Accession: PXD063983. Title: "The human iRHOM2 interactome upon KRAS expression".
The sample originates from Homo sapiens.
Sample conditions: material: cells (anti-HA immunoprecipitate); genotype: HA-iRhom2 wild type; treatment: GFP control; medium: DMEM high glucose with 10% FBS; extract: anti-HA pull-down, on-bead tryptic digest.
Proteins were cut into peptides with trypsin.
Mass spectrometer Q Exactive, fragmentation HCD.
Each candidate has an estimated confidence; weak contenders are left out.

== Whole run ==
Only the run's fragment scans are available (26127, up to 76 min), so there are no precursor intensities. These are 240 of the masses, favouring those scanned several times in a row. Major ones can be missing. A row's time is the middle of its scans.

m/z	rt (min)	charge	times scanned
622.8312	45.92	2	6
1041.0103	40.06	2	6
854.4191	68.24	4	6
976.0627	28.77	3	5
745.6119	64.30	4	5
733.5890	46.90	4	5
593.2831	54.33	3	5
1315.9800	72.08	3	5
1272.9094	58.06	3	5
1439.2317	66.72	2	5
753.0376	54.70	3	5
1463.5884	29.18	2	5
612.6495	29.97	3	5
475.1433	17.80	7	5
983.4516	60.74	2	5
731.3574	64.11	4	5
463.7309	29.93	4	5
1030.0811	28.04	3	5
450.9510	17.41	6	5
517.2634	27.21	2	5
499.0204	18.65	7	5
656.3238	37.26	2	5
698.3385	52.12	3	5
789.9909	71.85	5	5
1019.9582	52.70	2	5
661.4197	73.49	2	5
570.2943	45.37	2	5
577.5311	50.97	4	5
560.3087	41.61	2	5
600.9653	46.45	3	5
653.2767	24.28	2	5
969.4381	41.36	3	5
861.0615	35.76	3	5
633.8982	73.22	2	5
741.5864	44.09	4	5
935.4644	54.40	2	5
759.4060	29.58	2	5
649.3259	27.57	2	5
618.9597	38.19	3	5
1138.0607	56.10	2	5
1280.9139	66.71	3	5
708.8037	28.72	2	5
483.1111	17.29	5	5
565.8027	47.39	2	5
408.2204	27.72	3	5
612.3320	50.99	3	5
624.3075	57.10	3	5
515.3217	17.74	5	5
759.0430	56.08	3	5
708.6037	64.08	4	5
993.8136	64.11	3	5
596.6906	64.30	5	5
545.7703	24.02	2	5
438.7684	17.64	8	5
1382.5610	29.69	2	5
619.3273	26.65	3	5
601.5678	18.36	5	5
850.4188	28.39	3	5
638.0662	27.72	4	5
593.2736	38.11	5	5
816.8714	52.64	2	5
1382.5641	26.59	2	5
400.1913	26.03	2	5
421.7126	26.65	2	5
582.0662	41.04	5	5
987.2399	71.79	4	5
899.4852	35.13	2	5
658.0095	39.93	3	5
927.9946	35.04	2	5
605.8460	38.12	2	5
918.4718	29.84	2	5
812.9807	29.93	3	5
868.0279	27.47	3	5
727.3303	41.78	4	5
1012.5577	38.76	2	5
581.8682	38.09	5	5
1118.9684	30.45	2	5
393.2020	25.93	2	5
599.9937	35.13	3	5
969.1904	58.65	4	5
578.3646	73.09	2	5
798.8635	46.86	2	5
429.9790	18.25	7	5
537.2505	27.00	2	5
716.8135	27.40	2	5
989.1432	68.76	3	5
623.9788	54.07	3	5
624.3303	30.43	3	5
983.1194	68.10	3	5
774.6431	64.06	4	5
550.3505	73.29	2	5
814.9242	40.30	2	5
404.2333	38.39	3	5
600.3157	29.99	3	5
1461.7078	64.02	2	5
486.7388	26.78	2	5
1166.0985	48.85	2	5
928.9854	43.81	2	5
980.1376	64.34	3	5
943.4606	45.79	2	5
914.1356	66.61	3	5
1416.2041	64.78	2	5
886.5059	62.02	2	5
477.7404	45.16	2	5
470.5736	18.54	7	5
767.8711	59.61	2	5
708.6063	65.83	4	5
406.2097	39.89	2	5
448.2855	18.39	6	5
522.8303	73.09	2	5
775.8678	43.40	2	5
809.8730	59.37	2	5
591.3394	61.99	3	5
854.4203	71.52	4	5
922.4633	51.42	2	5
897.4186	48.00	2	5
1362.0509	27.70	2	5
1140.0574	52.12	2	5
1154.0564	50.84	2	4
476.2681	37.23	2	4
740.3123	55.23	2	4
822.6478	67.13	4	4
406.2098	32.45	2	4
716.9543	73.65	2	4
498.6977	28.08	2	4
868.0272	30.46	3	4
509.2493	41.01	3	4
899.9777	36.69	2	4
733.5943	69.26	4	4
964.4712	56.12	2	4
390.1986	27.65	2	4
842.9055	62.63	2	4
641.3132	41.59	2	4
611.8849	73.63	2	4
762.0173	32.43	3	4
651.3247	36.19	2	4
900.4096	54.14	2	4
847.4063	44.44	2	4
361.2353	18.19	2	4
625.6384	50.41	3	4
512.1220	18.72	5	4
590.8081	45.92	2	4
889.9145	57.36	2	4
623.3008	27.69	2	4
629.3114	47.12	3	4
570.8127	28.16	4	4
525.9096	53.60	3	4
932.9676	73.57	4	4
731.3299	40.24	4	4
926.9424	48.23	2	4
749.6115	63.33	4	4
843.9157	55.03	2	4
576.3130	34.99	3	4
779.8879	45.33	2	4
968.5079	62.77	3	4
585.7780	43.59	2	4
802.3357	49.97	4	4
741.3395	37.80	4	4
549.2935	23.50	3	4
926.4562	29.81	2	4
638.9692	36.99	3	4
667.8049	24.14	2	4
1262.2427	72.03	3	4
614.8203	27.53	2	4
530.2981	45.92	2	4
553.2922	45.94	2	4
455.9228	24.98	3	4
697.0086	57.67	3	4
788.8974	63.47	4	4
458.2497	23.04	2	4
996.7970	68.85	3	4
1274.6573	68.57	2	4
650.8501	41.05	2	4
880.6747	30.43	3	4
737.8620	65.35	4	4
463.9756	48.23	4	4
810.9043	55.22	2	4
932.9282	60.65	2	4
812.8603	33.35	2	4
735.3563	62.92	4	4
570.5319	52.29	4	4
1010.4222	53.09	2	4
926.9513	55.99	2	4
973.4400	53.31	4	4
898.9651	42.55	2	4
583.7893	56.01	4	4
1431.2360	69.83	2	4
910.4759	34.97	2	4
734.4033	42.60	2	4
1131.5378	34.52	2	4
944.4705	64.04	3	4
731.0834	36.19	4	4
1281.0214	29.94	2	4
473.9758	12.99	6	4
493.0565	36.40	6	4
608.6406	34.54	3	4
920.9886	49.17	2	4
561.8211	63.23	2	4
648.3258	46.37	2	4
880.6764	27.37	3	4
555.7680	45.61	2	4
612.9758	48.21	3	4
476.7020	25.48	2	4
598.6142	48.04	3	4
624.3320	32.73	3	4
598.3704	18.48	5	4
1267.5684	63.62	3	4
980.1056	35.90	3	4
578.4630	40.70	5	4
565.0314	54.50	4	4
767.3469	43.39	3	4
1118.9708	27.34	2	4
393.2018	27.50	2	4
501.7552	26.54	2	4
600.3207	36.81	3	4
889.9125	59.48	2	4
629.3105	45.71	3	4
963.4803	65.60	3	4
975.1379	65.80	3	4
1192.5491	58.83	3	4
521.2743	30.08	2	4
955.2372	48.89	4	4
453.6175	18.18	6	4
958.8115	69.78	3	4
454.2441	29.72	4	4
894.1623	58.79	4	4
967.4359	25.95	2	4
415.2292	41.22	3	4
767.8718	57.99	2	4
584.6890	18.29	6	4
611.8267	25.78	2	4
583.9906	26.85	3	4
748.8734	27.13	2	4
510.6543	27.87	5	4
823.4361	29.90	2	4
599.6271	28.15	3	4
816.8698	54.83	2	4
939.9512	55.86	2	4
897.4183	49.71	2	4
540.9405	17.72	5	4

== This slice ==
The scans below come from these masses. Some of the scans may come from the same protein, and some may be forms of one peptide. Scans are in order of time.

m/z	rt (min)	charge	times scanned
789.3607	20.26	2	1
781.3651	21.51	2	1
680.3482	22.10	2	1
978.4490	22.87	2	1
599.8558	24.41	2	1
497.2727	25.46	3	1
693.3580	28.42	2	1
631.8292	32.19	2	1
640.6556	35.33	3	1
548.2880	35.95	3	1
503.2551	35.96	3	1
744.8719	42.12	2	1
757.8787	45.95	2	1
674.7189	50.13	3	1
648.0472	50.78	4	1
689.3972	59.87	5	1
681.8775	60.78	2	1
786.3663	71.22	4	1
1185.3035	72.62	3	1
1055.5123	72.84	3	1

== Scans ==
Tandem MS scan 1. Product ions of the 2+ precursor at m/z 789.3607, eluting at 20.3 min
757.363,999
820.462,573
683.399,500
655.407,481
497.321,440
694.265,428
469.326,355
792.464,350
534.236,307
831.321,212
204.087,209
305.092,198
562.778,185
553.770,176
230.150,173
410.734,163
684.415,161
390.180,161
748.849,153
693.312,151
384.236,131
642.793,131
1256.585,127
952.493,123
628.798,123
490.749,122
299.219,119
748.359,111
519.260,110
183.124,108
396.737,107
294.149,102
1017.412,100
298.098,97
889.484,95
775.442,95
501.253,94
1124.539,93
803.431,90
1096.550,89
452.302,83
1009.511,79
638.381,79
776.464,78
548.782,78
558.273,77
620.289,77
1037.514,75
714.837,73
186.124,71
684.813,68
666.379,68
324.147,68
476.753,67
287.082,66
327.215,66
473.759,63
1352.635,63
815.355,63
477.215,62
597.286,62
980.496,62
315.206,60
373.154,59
Interpreted peaks: y2-CH4SO at 230.15; int. C[+57.0215]GS-H2O at 287.08; y2 at 294.15; a3 at 299.22; int. C[+57.0215]GS at 305.09; b3 at 327.22; b4 at 384.24; y3-CH4SO at 390.18; b7++ at 410.73; a5 at 469.33; y4-CH4SO at 477.22; b8++ at 490.75; b5 at 497.32; b9++ at 519.26; y5-CH4SO at 534.24; b10-H2O++ at 553.77; b10++ at 562.78; b11++ at 642.79; a6 at 655.41; b6-NH3 at 666.38; b6 at 683.40; y6-CH4SO at 694.27; p-CH4SO++ at 757.36; a7 at 792.46; b7-NH3 at 803.43; b7 at 820.46; y7-CH4SO at 831.32; a8 at 952.49; b8 at 980.50; y8-CH4SO at 1017.41; b9 at 1037.51; a10 at 1096.55; b10 at 1124.54
Peptide call: RAVGIWHC[+57.0215]GSC[+57.0215]M[+15.9949]K (firm, 99%)
Protein: Large ribosomal subunit protein eL43 (RPL37A, P61513)

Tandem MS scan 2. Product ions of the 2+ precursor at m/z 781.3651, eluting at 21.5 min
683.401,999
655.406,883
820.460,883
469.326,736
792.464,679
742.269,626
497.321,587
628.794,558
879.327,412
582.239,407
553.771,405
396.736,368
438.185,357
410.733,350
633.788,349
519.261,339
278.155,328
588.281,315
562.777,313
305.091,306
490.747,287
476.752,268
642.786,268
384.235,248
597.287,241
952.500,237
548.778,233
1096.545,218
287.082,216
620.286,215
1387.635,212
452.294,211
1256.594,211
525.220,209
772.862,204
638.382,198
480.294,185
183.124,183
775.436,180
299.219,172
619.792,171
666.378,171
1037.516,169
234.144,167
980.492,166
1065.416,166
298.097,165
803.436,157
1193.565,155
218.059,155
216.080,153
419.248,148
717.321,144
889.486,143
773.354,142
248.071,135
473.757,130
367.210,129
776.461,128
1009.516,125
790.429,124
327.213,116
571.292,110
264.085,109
Against scan 1, this peptide measures about 15.99 Da lighter. Recurring here: that scan's b7, b7++, b8, b8++, b9, b9++, b10++ and b11++. Shifted by that mass: scan 1's y2 to 278.16.
Interpreted peaks: int. C[+57.0215]G at 218.06; int. SC[+57.0215] at 248.07; y2 at 278.16; int. C[+57.0215]GS-H2O at 287.08; int. HC[+57.0215] at 298.10; a3 at 299.22; int. C[+57.0215]GS at 305.09; b3 at 327.21; b4-NH3 at 367.21; b4 at 384.24; b7++ at 410.73; y3 at 438.19; a5 at 469.33; b5-NH3 at 480.29; b8++ at 490.75; b5 at 497.32; b9++ at 519.26; y4 at 525.22; b10-H2O++ at 553.77; b10++ at 562.78; y5 at 582.24; b11-H2O++ at 633.79; b11++ at 642.79; a6 at 655.41; b6-NH3 at 666.38; b6 at 683.40; y6 at 742.27; p-NH3++ at 772.86; a7 at 792.46; b7-NH3 at 803.44; b7 at 820.46; y7 at 879.33; a8 at 952.50; b8 at 980.49; a9 at 1009.52; b9 at 1037.52; y8 at 1065.42
Peptide call: RAVGIWHC[+57.0215]GSC[+57.0215]MK (firm, 99%)
Protein: Large ribosomal subunit protein eL43 (RPL37A, P61513)

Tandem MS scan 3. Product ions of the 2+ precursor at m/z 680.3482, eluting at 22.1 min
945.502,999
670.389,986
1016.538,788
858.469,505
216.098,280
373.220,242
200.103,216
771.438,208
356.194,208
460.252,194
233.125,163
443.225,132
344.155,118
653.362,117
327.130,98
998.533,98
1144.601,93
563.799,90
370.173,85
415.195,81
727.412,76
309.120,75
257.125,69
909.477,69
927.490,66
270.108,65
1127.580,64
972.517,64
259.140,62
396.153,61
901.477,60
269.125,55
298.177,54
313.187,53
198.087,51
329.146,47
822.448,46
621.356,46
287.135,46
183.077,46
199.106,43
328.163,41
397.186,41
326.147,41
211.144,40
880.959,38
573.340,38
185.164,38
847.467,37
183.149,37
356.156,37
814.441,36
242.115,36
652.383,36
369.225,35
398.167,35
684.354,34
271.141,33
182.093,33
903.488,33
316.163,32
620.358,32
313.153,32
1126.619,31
Interpreted peaks: int. PL-CO at 183.15; b3-H2O at 198.09; int. TP at 199.11; int. AQ at 200.10; int. PL at 211.14; b3 at 216.10; int. GAQ at 257.13; y2-NH3 at 259.14; int. QAS-H2O at 269.13; int. AQA at 271.14; int. QAS at 287.14; int. PLS at 298.18; a4 at 316.16; b4-H2O at 326.15; b4-NH3 at 327.13; int. GAQA at 328.16; b4 at 344.16; y3-NH3 at 356.19; y3 at 373.22; b5-H2O at 397.19; b5-NH3 at 398.17; b5 at 415.20; y4-NH3 at 443.23; y4 at 460.25; y11-H2O++ at 563.80; y5 at 573.34; y6-H2O at 652.38; y6-NH3 at 653.36; y6 at 670.39; y7 at 771.44; y8 at 858.47; y9-H2O at 927.49; y9 at 945.50; y10-H2O at 998.53; y10 at 1016.54; y11-NH3 at 1127.58; y11 at 1144.60
Peptide call: SGAQASSTPLSPTR (firm, 99%)
Protein: Prelamin-A/C (LMNA, P02545)

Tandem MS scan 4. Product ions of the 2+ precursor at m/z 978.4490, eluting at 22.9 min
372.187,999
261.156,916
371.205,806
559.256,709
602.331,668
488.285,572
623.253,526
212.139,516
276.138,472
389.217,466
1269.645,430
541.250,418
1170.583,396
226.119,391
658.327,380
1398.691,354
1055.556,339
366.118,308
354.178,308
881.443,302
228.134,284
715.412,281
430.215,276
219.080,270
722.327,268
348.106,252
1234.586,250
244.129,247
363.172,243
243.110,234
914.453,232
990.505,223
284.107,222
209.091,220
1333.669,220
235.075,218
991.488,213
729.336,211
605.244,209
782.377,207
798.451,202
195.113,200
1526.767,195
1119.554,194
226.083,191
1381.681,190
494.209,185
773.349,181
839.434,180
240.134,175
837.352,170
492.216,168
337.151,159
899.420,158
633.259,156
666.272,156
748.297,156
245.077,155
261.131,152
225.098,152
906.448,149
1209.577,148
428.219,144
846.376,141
Interpreted peaks: b2 at 219.08; y2-NH3 at 244.13; y2 at 261.16; b3-H2O at 348.11; int. SM[+15.9949]K at 363.17; b3 at 366.12; y3-H2O at 371.21; y3-NH3 at 372.19; y3 at 389.22; b4-CH4SO at 430.22; y4 at 488.29; int. SM[+15.9949]KE at 492.22; b4 at 494.21; b5-CH4SO at 559.26; y5 at 602.33; b5-H2O at 605.24; b5 at 623.25; y11-H2O++ at 658.33; y6 at 715.41; b6 at 722.33; b7-CH4SO at 773.35; y7-CH4SO at 798.45; b7 at 837.35; y8 at 990.51; y9-CH4SO at 1055.56; y9 at 1119.55; y10-CH4SO at 1170.58; y10 at 1234.59; y11-CH4SO at 1269.65; y12-CH4SO at 1398.69
Peptide call: MSM[+15.9949]KEVDEQM[+15.9949]LNVQNK (tentative, 50%); alternatively M[+15.9949]SMKEVDEQM[+15.9949]LNVQNK (tentative, 50%)
Protein: Tubulin beta-4B chain (TUBB4B, P68371) (or a close relative)

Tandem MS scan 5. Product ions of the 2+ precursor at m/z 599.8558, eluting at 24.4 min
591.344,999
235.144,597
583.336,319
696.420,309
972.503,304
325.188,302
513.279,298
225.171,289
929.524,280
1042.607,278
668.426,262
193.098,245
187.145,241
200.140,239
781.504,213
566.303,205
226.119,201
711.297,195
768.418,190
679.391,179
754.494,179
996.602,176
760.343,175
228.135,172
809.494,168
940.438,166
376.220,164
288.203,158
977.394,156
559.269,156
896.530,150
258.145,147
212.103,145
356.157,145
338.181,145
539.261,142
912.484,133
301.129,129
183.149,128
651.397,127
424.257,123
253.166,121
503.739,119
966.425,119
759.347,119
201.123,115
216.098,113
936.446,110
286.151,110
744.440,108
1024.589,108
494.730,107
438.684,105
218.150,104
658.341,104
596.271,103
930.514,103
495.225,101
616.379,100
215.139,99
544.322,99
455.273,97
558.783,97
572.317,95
Interpreted peaks: b2-NH3 at 253.17; y2-NH3 at 286.15; b4 at 455.27; b5-NH3 at 566.30; b5 at 583.34; p-NH3++ at 591.34; y5 at 616.38; a6 at 668.43; b6-NH3 at 679.39; b6 at 696.42; y6 at 744.44; a7 at 781.50; b7 at 809.49; b8 at 896.53; y8-NH3 at 912.48; y8 at 929.52; a9 at 996.60; b9 at 1024.59; y9 at 1042.61
Peptide call: RLNAQILSQR (firm, 99%)
Protein: Nesprin-2 (SYNE2, Q8WXH0)

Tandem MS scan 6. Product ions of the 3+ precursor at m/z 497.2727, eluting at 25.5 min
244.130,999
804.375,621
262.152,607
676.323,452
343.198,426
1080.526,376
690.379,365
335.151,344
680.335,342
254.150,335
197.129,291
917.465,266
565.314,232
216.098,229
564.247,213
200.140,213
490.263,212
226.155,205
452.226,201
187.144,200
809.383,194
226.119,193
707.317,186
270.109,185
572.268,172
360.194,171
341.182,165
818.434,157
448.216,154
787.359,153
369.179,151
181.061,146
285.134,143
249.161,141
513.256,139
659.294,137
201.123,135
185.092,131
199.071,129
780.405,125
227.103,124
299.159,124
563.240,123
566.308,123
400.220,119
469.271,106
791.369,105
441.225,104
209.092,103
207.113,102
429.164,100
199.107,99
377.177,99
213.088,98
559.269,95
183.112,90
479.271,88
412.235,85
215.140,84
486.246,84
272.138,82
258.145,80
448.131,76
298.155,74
Interpreted peaks: none made
Peptide call: no peptide assigned

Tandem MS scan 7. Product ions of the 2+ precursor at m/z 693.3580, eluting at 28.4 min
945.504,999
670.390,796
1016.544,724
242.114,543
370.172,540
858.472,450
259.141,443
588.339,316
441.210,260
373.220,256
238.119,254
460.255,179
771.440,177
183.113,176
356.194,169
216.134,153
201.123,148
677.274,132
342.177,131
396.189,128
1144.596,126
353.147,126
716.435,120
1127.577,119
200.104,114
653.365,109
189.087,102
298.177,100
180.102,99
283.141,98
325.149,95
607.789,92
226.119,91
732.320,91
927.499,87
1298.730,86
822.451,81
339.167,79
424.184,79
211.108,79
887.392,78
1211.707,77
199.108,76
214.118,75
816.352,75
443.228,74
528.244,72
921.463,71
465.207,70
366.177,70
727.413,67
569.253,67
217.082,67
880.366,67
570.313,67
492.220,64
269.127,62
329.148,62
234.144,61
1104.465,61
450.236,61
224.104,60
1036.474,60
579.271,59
Compared with scan 3, the neutral mass is about 26.02 Da heavier. Recurring here: scan 3's y3, y4, y6, y7, y8, y9, y10 and y11. Shifted by that mass: scan 3's b3 to 242.11, b4 to 370.17, b5 to 441.21.
Interpreted peaks: int. LS-H2O at 183.11; int. ST at 189.09; int. TP at 199.11; int. AQ at 200.10; int. LS at 201.12; a3 at 214.12; b3-H2O at 224.10; b3 at 242.11; y2-NH3 at 259.14; int. PLS at 298.18; a4 at 342.18; b4-NH3 at 353.15; y3-NH3 at 356.19; b4 at 370.17; y3 at 373.22; b5-NH3 at 424.18; b5 at 441.21; y4-NH3 at 443.23; y4 at 460.26; b6 at 528.24; y6-NH3 at 653.37; y6 at 670.39; y7 at 771.44; y8 at 858.47; y9-H2O at 927.50; y9 at 945.50; y10 at 1016.54; y11-NH3 at 1127.58; y11 at 1144.60
Peptide call: [+26.0157]-SGAQASSTPLSPTR (fair, 80%)
Protein: Prelamin-A/C (LMNA, P02545), if the peptide is right

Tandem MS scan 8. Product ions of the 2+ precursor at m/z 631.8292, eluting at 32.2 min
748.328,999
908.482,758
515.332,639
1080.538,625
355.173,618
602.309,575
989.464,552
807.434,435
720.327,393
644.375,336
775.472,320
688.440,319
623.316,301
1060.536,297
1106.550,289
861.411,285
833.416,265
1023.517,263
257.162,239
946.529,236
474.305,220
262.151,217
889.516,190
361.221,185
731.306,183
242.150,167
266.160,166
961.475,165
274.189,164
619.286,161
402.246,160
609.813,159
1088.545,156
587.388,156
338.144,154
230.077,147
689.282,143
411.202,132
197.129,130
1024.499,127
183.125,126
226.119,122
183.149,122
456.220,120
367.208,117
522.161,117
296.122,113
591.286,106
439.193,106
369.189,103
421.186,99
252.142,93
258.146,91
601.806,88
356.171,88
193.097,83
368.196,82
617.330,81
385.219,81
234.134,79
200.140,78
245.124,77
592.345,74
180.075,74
Interpreted peaks: b1 at 183.13; int. LQ at 242.15; y2-NH3 at 257.16; y2 at 274.19; b3-NH3 at 338.14; b3 at 355.17; y3-NH3 at 385.22; y3 at 402.25; b4-NH3 at 439.19; b4 at 456.22; y4 at 515.33; a5 at 591.29; b5 at 619.29; p-NH3++ at 623.32; y5 at 644.38; b6-NH3 at 731.31; b6 at 748.33; y6 at 807.43; a7 at 833.42; b7 at 861.41; y7 at 908.48; a8 at 961.48; b8 at 989.46; y8 at 1023.52; y9 at 1080.54; b9 at 1088.55
Peptide call: [+26.0157]-RGDTYELQVR (good, 90%)
Protein: Dolichyl-diphosphooligosaccharide--protein glycosyltransferase subunit MAGT1 (MAGT1, Q9H0U3)

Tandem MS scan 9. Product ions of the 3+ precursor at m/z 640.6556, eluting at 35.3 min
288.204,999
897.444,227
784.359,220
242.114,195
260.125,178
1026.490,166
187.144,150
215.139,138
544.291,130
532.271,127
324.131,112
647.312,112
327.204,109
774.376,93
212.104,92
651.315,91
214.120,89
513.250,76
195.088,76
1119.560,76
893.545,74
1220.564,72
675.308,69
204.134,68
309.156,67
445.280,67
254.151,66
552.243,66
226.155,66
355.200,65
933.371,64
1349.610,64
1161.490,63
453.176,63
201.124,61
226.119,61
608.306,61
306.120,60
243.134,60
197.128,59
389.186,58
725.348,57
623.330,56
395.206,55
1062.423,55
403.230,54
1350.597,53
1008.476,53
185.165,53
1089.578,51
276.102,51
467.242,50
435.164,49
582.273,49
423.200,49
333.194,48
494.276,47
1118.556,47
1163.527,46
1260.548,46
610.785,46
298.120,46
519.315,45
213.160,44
Interpreted peaks: int. IV-CO at 185.17; int. TI-CO at 187.14; int. GH at 195.09; int. TI-H2O at 197.13; int. IV at 213.16; int. TI at 215.14; b3-H2O at 242.11; int. EL at 243.13; b3 at 260.13; y2 at 288.20; int. EGH-H2O at 306.12; int. EGH at 324.13; b4-H2O at 355.20; y3 at 403.23; int. VEGH at 423.20; int. EGHE at 453.18; y4 at 532.27; y9++ at 582.27; y10++ at 610.79; y11++ at 675.31; y13++ at 774.38; y6 at 784.36; y7 at 897.44; y8-H2O at 1008.48; y8 at 1026.49; y10 at 1220.56; y11 at 1349.61
Peptide call: TGTIVVEGHELHDEDIR (firm, 99%)
Protein: Isoleucine--tRNA ligase, cytoplasmic (IARS1, P41252)

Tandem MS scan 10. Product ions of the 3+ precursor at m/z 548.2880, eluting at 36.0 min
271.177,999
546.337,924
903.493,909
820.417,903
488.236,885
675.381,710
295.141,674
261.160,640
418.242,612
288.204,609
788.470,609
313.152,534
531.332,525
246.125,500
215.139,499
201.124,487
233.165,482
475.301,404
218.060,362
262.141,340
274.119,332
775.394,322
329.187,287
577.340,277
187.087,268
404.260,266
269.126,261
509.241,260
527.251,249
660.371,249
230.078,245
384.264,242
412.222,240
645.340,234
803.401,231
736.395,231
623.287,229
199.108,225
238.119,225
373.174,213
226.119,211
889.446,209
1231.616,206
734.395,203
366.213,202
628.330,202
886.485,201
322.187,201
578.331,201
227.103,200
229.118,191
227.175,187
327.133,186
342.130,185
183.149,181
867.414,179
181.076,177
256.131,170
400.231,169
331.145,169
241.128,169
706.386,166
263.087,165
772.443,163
Interpreted peaks: b3-H2O at 238.12; b3 at 256.13; b4-H2O at 295.14; b4 at 313.15; y6-H2O++ at 329.19; int. TGVD at 373.17; int. AATR at 400.23; y3 at 404.26; b5 at 412.22; y4 at 475.30; b6-H2O at 509.24; b6 at 527.25; y5 at 546.34; b7-H2O at 623.29; y6 at 675.38; y7 at 788.47; y8 at 903.49; y11 at 1231.62
Peptide call: [+26.0157]-AGTGVDNVDLEAATRK (good, 90%)
Protein: D-3-phosphoglycerate dehydrogenase (PHGDH, O43175)

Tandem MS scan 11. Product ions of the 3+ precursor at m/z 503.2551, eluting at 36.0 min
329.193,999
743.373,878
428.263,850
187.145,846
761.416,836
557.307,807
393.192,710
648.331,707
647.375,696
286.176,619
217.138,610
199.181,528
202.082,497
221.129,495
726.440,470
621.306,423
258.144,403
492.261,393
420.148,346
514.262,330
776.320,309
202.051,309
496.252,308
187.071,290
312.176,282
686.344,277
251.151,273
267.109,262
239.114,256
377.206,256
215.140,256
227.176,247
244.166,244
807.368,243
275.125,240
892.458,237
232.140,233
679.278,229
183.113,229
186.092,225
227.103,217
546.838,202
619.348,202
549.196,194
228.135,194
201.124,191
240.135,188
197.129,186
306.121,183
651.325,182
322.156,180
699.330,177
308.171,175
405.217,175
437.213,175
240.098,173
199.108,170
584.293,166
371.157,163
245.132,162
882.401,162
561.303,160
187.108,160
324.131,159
Interpreted peaks: b3 at 286.18; y2 at 322.16; y3-CH4SO at 329.19; y3 at 393.19; y4-CH4SO at 428.26; y4 at 492.26; y5-CH4SO at 557.31; y5 at 621.31; y6-CH4SO at 686.34; y7-CH4SO at 743.37; y7 at 807.37
Peptide call: TALINSTGEEVAM[+15.9949]R (good, 90%)
Protein: Prelamin-A/C (LMNA, P02545)

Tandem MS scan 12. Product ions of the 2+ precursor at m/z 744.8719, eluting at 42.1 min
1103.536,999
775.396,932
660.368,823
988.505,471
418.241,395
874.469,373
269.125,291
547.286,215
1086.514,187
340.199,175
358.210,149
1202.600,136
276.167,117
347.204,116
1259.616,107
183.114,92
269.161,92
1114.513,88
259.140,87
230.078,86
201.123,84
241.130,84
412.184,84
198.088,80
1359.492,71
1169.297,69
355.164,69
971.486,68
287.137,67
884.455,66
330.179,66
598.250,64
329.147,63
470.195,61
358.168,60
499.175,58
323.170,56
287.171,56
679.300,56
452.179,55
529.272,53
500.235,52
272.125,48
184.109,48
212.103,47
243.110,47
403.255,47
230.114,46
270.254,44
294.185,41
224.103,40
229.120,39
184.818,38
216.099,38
Interpreted peaks: int. GTG-H2O at 198.09; int. DL-CO at 201.12; b3-H2O at 212.10; int. GTG at 216.10; int. DL at 229.12; int. DN at 230.08; b3 at 230.11; y2-NH3 at 259.14; b4-H2O at 269.13; int. GVD at 272.13; y2 at 276.17; b4 at 287.14; int. VDN at 329.15; y3-NH3 at 330.18; y3 at 347.20; y4 at 418.24; y5-H2O at 529.27; y5 at 547.29; b7-NH3 at 598.25; y6 at 660.37; y7 at 775.40; y8 at 874.47; y9-NH3 at 971.49; y9 at 988.51; y10-NH3 at 1086.51; y10 at 1103.54; y11 at 1202.60; y12 at 1259.62
Peptide call: AGTGVDNVDLEAATR (firm, 99%)
Protein: D-3-phosphoglycerate dehydrogenase (PHGDH, O43175)

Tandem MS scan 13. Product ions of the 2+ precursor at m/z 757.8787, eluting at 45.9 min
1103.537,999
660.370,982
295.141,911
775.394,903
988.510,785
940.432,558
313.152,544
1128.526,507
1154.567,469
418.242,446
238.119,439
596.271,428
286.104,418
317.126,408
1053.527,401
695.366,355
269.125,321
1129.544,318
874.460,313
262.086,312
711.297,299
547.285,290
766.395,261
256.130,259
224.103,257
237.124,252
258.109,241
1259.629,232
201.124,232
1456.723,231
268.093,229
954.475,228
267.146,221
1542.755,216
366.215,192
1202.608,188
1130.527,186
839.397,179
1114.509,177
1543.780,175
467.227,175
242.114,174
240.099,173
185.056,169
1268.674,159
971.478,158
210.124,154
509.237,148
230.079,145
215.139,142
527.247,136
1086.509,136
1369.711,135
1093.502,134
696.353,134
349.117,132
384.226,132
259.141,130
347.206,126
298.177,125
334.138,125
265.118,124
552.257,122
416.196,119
Relative to scan 12, this peptide measures about 26.01 Da heavier. The peaks in common include that scan's y5, y6, y7, y8, y9, y10, y11 and y12. Moved by the same mass: that scan's b3 to 256.13, b4 to 313.15.
Interpreted peaks: int. DN at 230.08; b3-H2O at 238.12; b3 at 256.13; y2-NH3 at 259.14; b4-H2O at 295.14; b4 at 313.15; y3 at 347.21; y4 at 418.24; b6-H2O at 509.24; b6 at 527.25; y5 at 547.29; y6 at 660.37; y7 at 775.39; y8 at 874.46; y9-NH3 at 971.48; y9 at 988.51; y10-NH3 at 1086.51; y10 at 1103.54; y11 at 1202.61; y12 at 1259.63
Peptide call: [+26.0157]-AGTGVDNVDLEAATR (good, 85%)
Protein: D-3-phosphoglycerate dehydrogenase (PHGDH, O43175)

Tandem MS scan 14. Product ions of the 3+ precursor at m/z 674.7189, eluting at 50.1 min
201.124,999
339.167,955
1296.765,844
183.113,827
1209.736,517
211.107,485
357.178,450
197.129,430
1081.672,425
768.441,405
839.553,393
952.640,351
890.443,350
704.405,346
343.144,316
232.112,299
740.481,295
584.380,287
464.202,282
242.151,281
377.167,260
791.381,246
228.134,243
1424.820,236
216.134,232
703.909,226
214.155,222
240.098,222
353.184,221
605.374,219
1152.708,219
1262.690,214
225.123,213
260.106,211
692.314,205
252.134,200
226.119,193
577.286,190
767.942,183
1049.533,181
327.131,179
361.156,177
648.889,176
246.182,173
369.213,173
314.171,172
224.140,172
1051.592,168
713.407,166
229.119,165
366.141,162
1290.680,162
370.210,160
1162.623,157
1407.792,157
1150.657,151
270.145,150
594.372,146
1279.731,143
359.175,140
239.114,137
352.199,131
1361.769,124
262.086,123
Interpreted peaks: none made
Peptide call: unidentified

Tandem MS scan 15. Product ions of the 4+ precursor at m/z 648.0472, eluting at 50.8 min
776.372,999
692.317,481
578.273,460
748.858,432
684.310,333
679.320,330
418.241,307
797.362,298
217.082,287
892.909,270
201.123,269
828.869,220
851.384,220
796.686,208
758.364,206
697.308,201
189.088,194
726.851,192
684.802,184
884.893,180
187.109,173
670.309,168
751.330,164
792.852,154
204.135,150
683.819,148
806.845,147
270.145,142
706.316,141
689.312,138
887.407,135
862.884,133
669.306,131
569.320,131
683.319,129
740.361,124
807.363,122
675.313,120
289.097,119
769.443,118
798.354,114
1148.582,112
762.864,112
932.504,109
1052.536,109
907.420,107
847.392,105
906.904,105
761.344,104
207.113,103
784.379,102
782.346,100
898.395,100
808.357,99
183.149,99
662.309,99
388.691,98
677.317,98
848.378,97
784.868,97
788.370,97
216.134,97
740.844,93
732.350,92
Interpreted peaks: y6++ at 388.69; b5 at 578.27; y11-NH3++ at 675.31; b6 at 679.32; y11++ at 683.82; y12++ at 732.35; y6-H2O at 758.36; y6 at 776.37; y7-H2O at 887.41
Peptide call: VM[+15.9949]PFSTAC[+57.0215]NTPLSNFESHQNYK at M+1 (tentative, 55%)
Protein: Isoleucine--tRNA ligase, cytoplasmic (IARS1, P41252), if the peptide is right

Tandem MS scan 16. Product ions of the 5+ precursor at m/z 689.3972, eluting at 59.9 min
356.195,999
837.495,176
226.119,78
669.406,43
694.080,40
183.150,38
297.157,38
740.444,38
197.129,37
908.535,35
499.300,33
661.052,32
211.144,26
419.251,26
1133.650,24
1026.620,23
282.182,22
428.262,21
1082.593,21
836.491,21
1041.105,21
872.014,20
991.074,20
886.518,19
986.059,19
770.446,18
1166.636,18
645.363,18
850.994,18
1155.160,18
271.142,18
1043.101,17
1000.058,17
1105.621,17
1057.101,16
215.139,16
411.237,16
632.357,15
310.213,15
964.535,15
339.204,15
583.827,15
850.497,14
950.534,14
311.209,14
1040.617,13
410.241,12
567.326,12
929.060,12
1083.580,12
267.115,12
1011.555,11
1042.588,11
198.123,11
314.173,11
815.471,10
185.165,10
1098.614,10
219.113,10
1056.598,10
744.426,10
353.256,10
Interpreted peaks: y8-NH3++ at 411.24; y12++ at 632.36; b19++ at 836.49; y17++ at 886.52; y19++ at 950.53; y20++ at 986.06; y22++ at 1057.10; b12 at 1105.62
Peptide call: KPAGPSISKPAAKPAAAGAPPAK[+14.0157]TKAEPAVPQAPQK (speculative, 20%); alternatively KPAGPSISKPAAKPAAAGAPPAKTK[+14.0157]AEPAVPQAPQK (speculative, 10%); alternatively AVGISLFGPYLLVVELASM[+15.9949]LLLAAAITAFHLGR (speculative, 5%); alternatively KPAGPSISKPAAKPAAAGAPPAKTKAE[+14.0157]PAVPQAPQK (speculative, 5%)
Protein: Myosin light chain 6B (MYL6B, P14649), if the peptide is right

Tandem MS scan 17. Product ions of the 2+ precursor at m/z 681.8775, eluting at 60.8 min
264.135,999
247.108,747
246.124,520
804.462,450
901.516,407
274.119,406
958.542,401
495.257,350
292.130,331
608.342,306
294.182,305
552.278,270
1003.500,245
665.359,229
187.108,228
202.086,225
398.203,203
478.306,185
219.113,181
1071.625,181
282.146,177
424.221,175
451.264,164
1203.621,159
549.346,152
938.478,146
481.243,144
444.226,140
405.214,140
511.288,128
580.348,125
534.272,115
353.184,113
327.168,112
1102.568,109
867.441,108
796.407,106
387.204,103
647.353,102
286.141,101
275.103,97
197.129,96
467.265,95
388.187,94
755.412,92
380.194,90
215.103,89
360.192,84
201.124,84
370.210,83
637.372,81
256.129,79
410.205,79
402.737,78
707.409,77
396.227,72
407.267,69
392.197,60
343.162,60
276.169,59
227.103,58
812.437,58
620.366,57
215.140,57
Interpreted peaks: int. PSA at 256.13; a2 at 264.14; b2-H2O at 274.12; b2-NH3 at 275.10; int. PPS at 282.15; b2 at 292.13; y2 at 294.18; int. PSAA at 327.17; int. PPSA at 353.18; b3-H2O at 387.20; b3-NH3 at 388.19; int. PSAAA at 398.20; y8++ at 402.74; b3 at 405.21; y3 at 407.27; int. PPSAA at 424.22; b4-H2O at 444.23; y9++ at 451.26; y4 at 478.31; int. PPSAAA at 495.26; int. PSAAAI at 511.29; y5 at 549.35; y7 at 707.41; b8-H2O at 796.41; y8 at 804.46; b9-H2O at 867.44; y9 at 901.52; b10-H2O at 938.48; y10 at 958.54; y11 at 1071.63
Peptide call: QYIGPPSAAAIFK (firm, 99%)
Protein: Pachytene checkpoint protein 2 homolog (TRIP13, Q15645)

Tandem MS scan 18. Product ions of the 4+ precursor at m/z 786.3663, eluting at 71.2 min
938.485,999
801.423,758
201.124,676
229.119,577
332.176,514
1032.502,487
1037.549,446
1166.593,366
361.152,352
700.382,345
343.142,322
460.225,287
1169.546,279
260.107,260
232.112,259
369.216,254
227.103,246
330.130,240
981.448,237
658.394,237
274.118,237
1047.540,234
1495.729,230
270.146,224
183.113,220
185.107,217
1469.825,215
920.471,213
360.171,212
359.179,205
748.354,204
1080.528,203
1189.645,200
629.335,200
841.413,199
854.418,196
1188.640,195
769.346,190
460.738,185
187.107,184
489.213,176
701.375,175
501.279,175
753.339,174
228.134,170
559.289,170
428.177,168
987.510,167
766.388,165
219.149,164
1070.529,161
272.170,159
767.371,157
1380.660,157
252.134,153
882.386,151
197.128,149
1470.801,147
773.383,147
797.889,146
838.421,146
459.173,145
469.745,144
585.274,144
Interpreted peaks: a2 at 332.18; b2 at 360.17; b3 at 489.21; b9++ at 585.27; y5 at 658.39; b5 at 701.38; b13-H2O++ at 767.37; y9 at 1032.50; b9 at 1169.55
Peptide call: [+26.0157]-FWEVISDEHGIDPTGTYHGDSDLQLER (speculative, 30%)
Protein: Tubulin beta-4B chain (TUBB4B, P68371) (or a close relative), if the peptide is right

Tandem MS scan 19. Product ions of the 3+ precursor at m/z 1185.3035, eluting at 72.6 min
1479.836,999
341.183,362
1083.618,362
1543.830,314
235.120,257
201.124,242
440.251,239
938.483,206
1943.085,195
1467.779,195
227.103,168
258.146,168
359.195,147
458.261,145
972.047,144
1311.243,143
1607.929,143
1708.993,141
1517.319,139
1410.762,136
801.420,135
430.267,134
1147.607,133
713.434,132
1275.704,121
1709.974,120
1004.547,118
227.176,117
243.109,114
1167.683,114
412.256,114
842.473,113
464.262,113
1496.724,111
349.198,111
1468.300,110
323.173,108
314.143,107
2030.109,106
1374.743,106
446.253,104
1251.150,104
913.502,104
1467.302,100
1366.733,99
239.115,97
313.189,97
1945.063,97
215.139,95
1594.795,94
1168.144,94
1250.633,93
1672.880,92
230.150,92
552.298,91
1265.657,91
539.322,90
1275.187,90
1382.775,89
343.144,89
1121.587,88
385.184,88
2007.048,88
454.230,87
Interpreted peaks: b2 at 201.12; b4-H2O at 341.18; b4 at 359.20; a5 at 430.27; b5-H2O at 440.25; b5 at 458.26; b6-H2O at 539.32; y7-CH4SO at 713.43; y8-CH4SO at 842.47; y11-CH4SO at 1083.62; y11 at 1147.61; y23++ at 1250.63; y13-CH4SO at 1382.78; y14-CH4SO at 1479.84; y14 at 1543.83; y15-CH4SO at 1607.93; y18-CH4SO at 1943.09; y18 at 2007.05; y19-CH4SO at 2030.11
Peptide call: SLTGVVNAQALTSAFSPHTKPWIGLAEALGTLM[+15.9949]R (tentative, 60%)
Protein: D-3-phosphoglycerate dehydrogenase (PHGDH, O43175), if the peptide is right

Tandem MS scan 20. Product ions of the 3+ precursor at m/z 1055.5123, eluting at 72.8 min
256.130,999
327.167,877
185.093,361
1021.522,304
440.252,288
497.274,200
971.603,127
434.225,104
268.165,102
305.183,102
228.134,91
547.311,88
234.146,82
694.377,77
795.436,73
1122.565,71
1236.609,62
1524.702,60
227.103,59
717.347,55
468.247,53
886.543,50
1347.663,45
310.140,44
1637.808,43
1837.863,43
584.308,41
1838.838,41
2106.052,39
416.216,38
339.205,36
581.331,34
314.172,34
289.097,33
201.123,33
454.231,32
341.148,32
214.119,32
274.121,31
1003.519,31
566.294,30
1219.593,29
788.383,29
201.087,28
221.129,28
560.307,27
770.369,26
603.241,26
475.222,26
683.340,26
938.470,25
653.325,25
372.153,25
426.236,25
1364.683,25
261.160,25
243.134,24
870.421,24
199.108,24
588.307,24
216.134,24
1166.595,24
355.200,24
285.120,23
Interpreted peaks: b2 at 185.09; int. TP at 199.11; int. AE at 201.09; int. AAA at 214.12; y2-H2O at 216.13; int. PE at 227.10; a3 at 228.13; y2 at 234.15; int. EL at 243.13; b3 at 256.13; int. FL at 261.16; int. PAV at 268.17; int. LC[+57.0215] at 274.12; int. C[+57.0215]Q at 289.10; y3 at 305.18; int. AEL at 314.17; b4 at 327.17; int. PAVA at 339.21; int. SPAV at 355.20; y4-H2O at 416.22; y4 at 434.23; b5 at 440.25; y8-NH3++ at 454.23; int. PAVAE at 468.25; int. PETF at 475.22; b6 at 497.27; y5 at 547.31; b7-H2O at 566.29; int. PAVAEL at 581.33; b7 at 584.31; int. PETFL at 588.31; b8-H2O at 653.33; y6 at 694.38; int. PETFLE at 717.35; y9-H2O at 1003.52; y9 at 1021.52; y10 at 1122.57; y11-NH3 at 1219.59; y11 at 1236.61; y12 at 1364.68; y13 at 1524.70; y16 at 1837.86
Peptide call: [+42.0106]-AAAALGSSSGSASPAVAELC[+57.0215]QNTPETFLEASK (firm, 99%)
Protein: Peptide-N(4)-(N-acetyl-beta-glucosaminyl)asparagine amidase (NGLY1, Q96IV0)

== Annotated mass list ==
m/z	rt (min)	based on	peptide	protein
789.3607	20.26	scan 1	RAVGIWHC[+57.0215]GSC[+57.0215]M[+15.9949]K	RPL37A
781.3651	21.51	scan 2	RAVGIWHC[+57.0215]GSC[+57.0215]MK	RPL37A
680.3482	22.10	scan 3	SGAQASSTPLSPTR	LMNA
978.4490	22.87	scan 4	MSM[+15.9949]KEVDEQM[+15.9949]LNVQNK (site uncertain)	TUBB4B (or a close relative)
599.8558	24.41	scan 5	RLNAQILSQR	SYNE2
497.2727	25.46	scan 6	no label	-
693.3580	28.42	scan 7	[+26.0157]-SGAQASSTPLSPTR (uncertain)	LMNA, if the peptide is right
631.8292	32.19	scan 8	[+26.0157]-RGDTYELQVR	MAGT1
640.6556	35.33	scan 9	TGTIVVEGHELHDEDIR	IARS1
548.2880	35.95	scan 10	[+26.0157]-AGTGVDNVDLEAATRK	PHGDH
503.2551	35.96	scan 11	TALINSTGEEVAM[+15.9949]R	LMNA
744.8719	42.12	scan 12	AGTGVDNVDLEAATR	PHGDH
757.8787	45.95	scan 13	[+26.0157]-AGTGVDNVDLEAATR	PHGDH
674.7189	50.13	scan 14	no label	-
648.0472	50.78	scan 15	VM[+15.9949]PFSTAC[+57.0215]NTPLSNFESHQNYK at M+1 (uncertain)	IARS1, if the peptide is right
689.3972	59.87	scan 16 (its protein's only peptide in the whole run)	KPAGPSISKPAAKPAAAGAPPAK[+14.0157]TKAEPAVPQAPQK (only a guess)	MYL6B, if the peptide is right (rests on one peptide)
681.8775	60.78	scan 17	QYIGPPSAAAIFK	TRIP13
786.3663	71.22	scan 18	[+26.0157]-FWEVISDEHGIDPTGTYHGDSDLQLER (only a guess)	TUBB4B (or a close relative), if the peptide is right
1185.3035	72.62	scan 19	SLTGVVNAQALTSAFSPHTKPWIGLAEALGTLM[+15.9949]R (uncertain)	PHGDH, if the peptide is right
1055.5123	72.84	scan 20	[+42.0106]-AAAALGSSSGSASPAVAELC[+57.0215]QNTPETFLEASK	NGLY1

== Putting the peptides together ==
- Scans 3 and 11: 2 peptides of Prelamin-A/C (LMNA, P02545). These scans cover residues 12-25 and 528-541 of its 664 residues. Scan 7 may belong here too.
- Scans 10, 12 and 13: 2 peptides of D-3-phosphoglycerate dehydrogenase (PHGDH, O43175). These scans cover residues 76-91 of its 533 residues. Scan 19 may belong here too.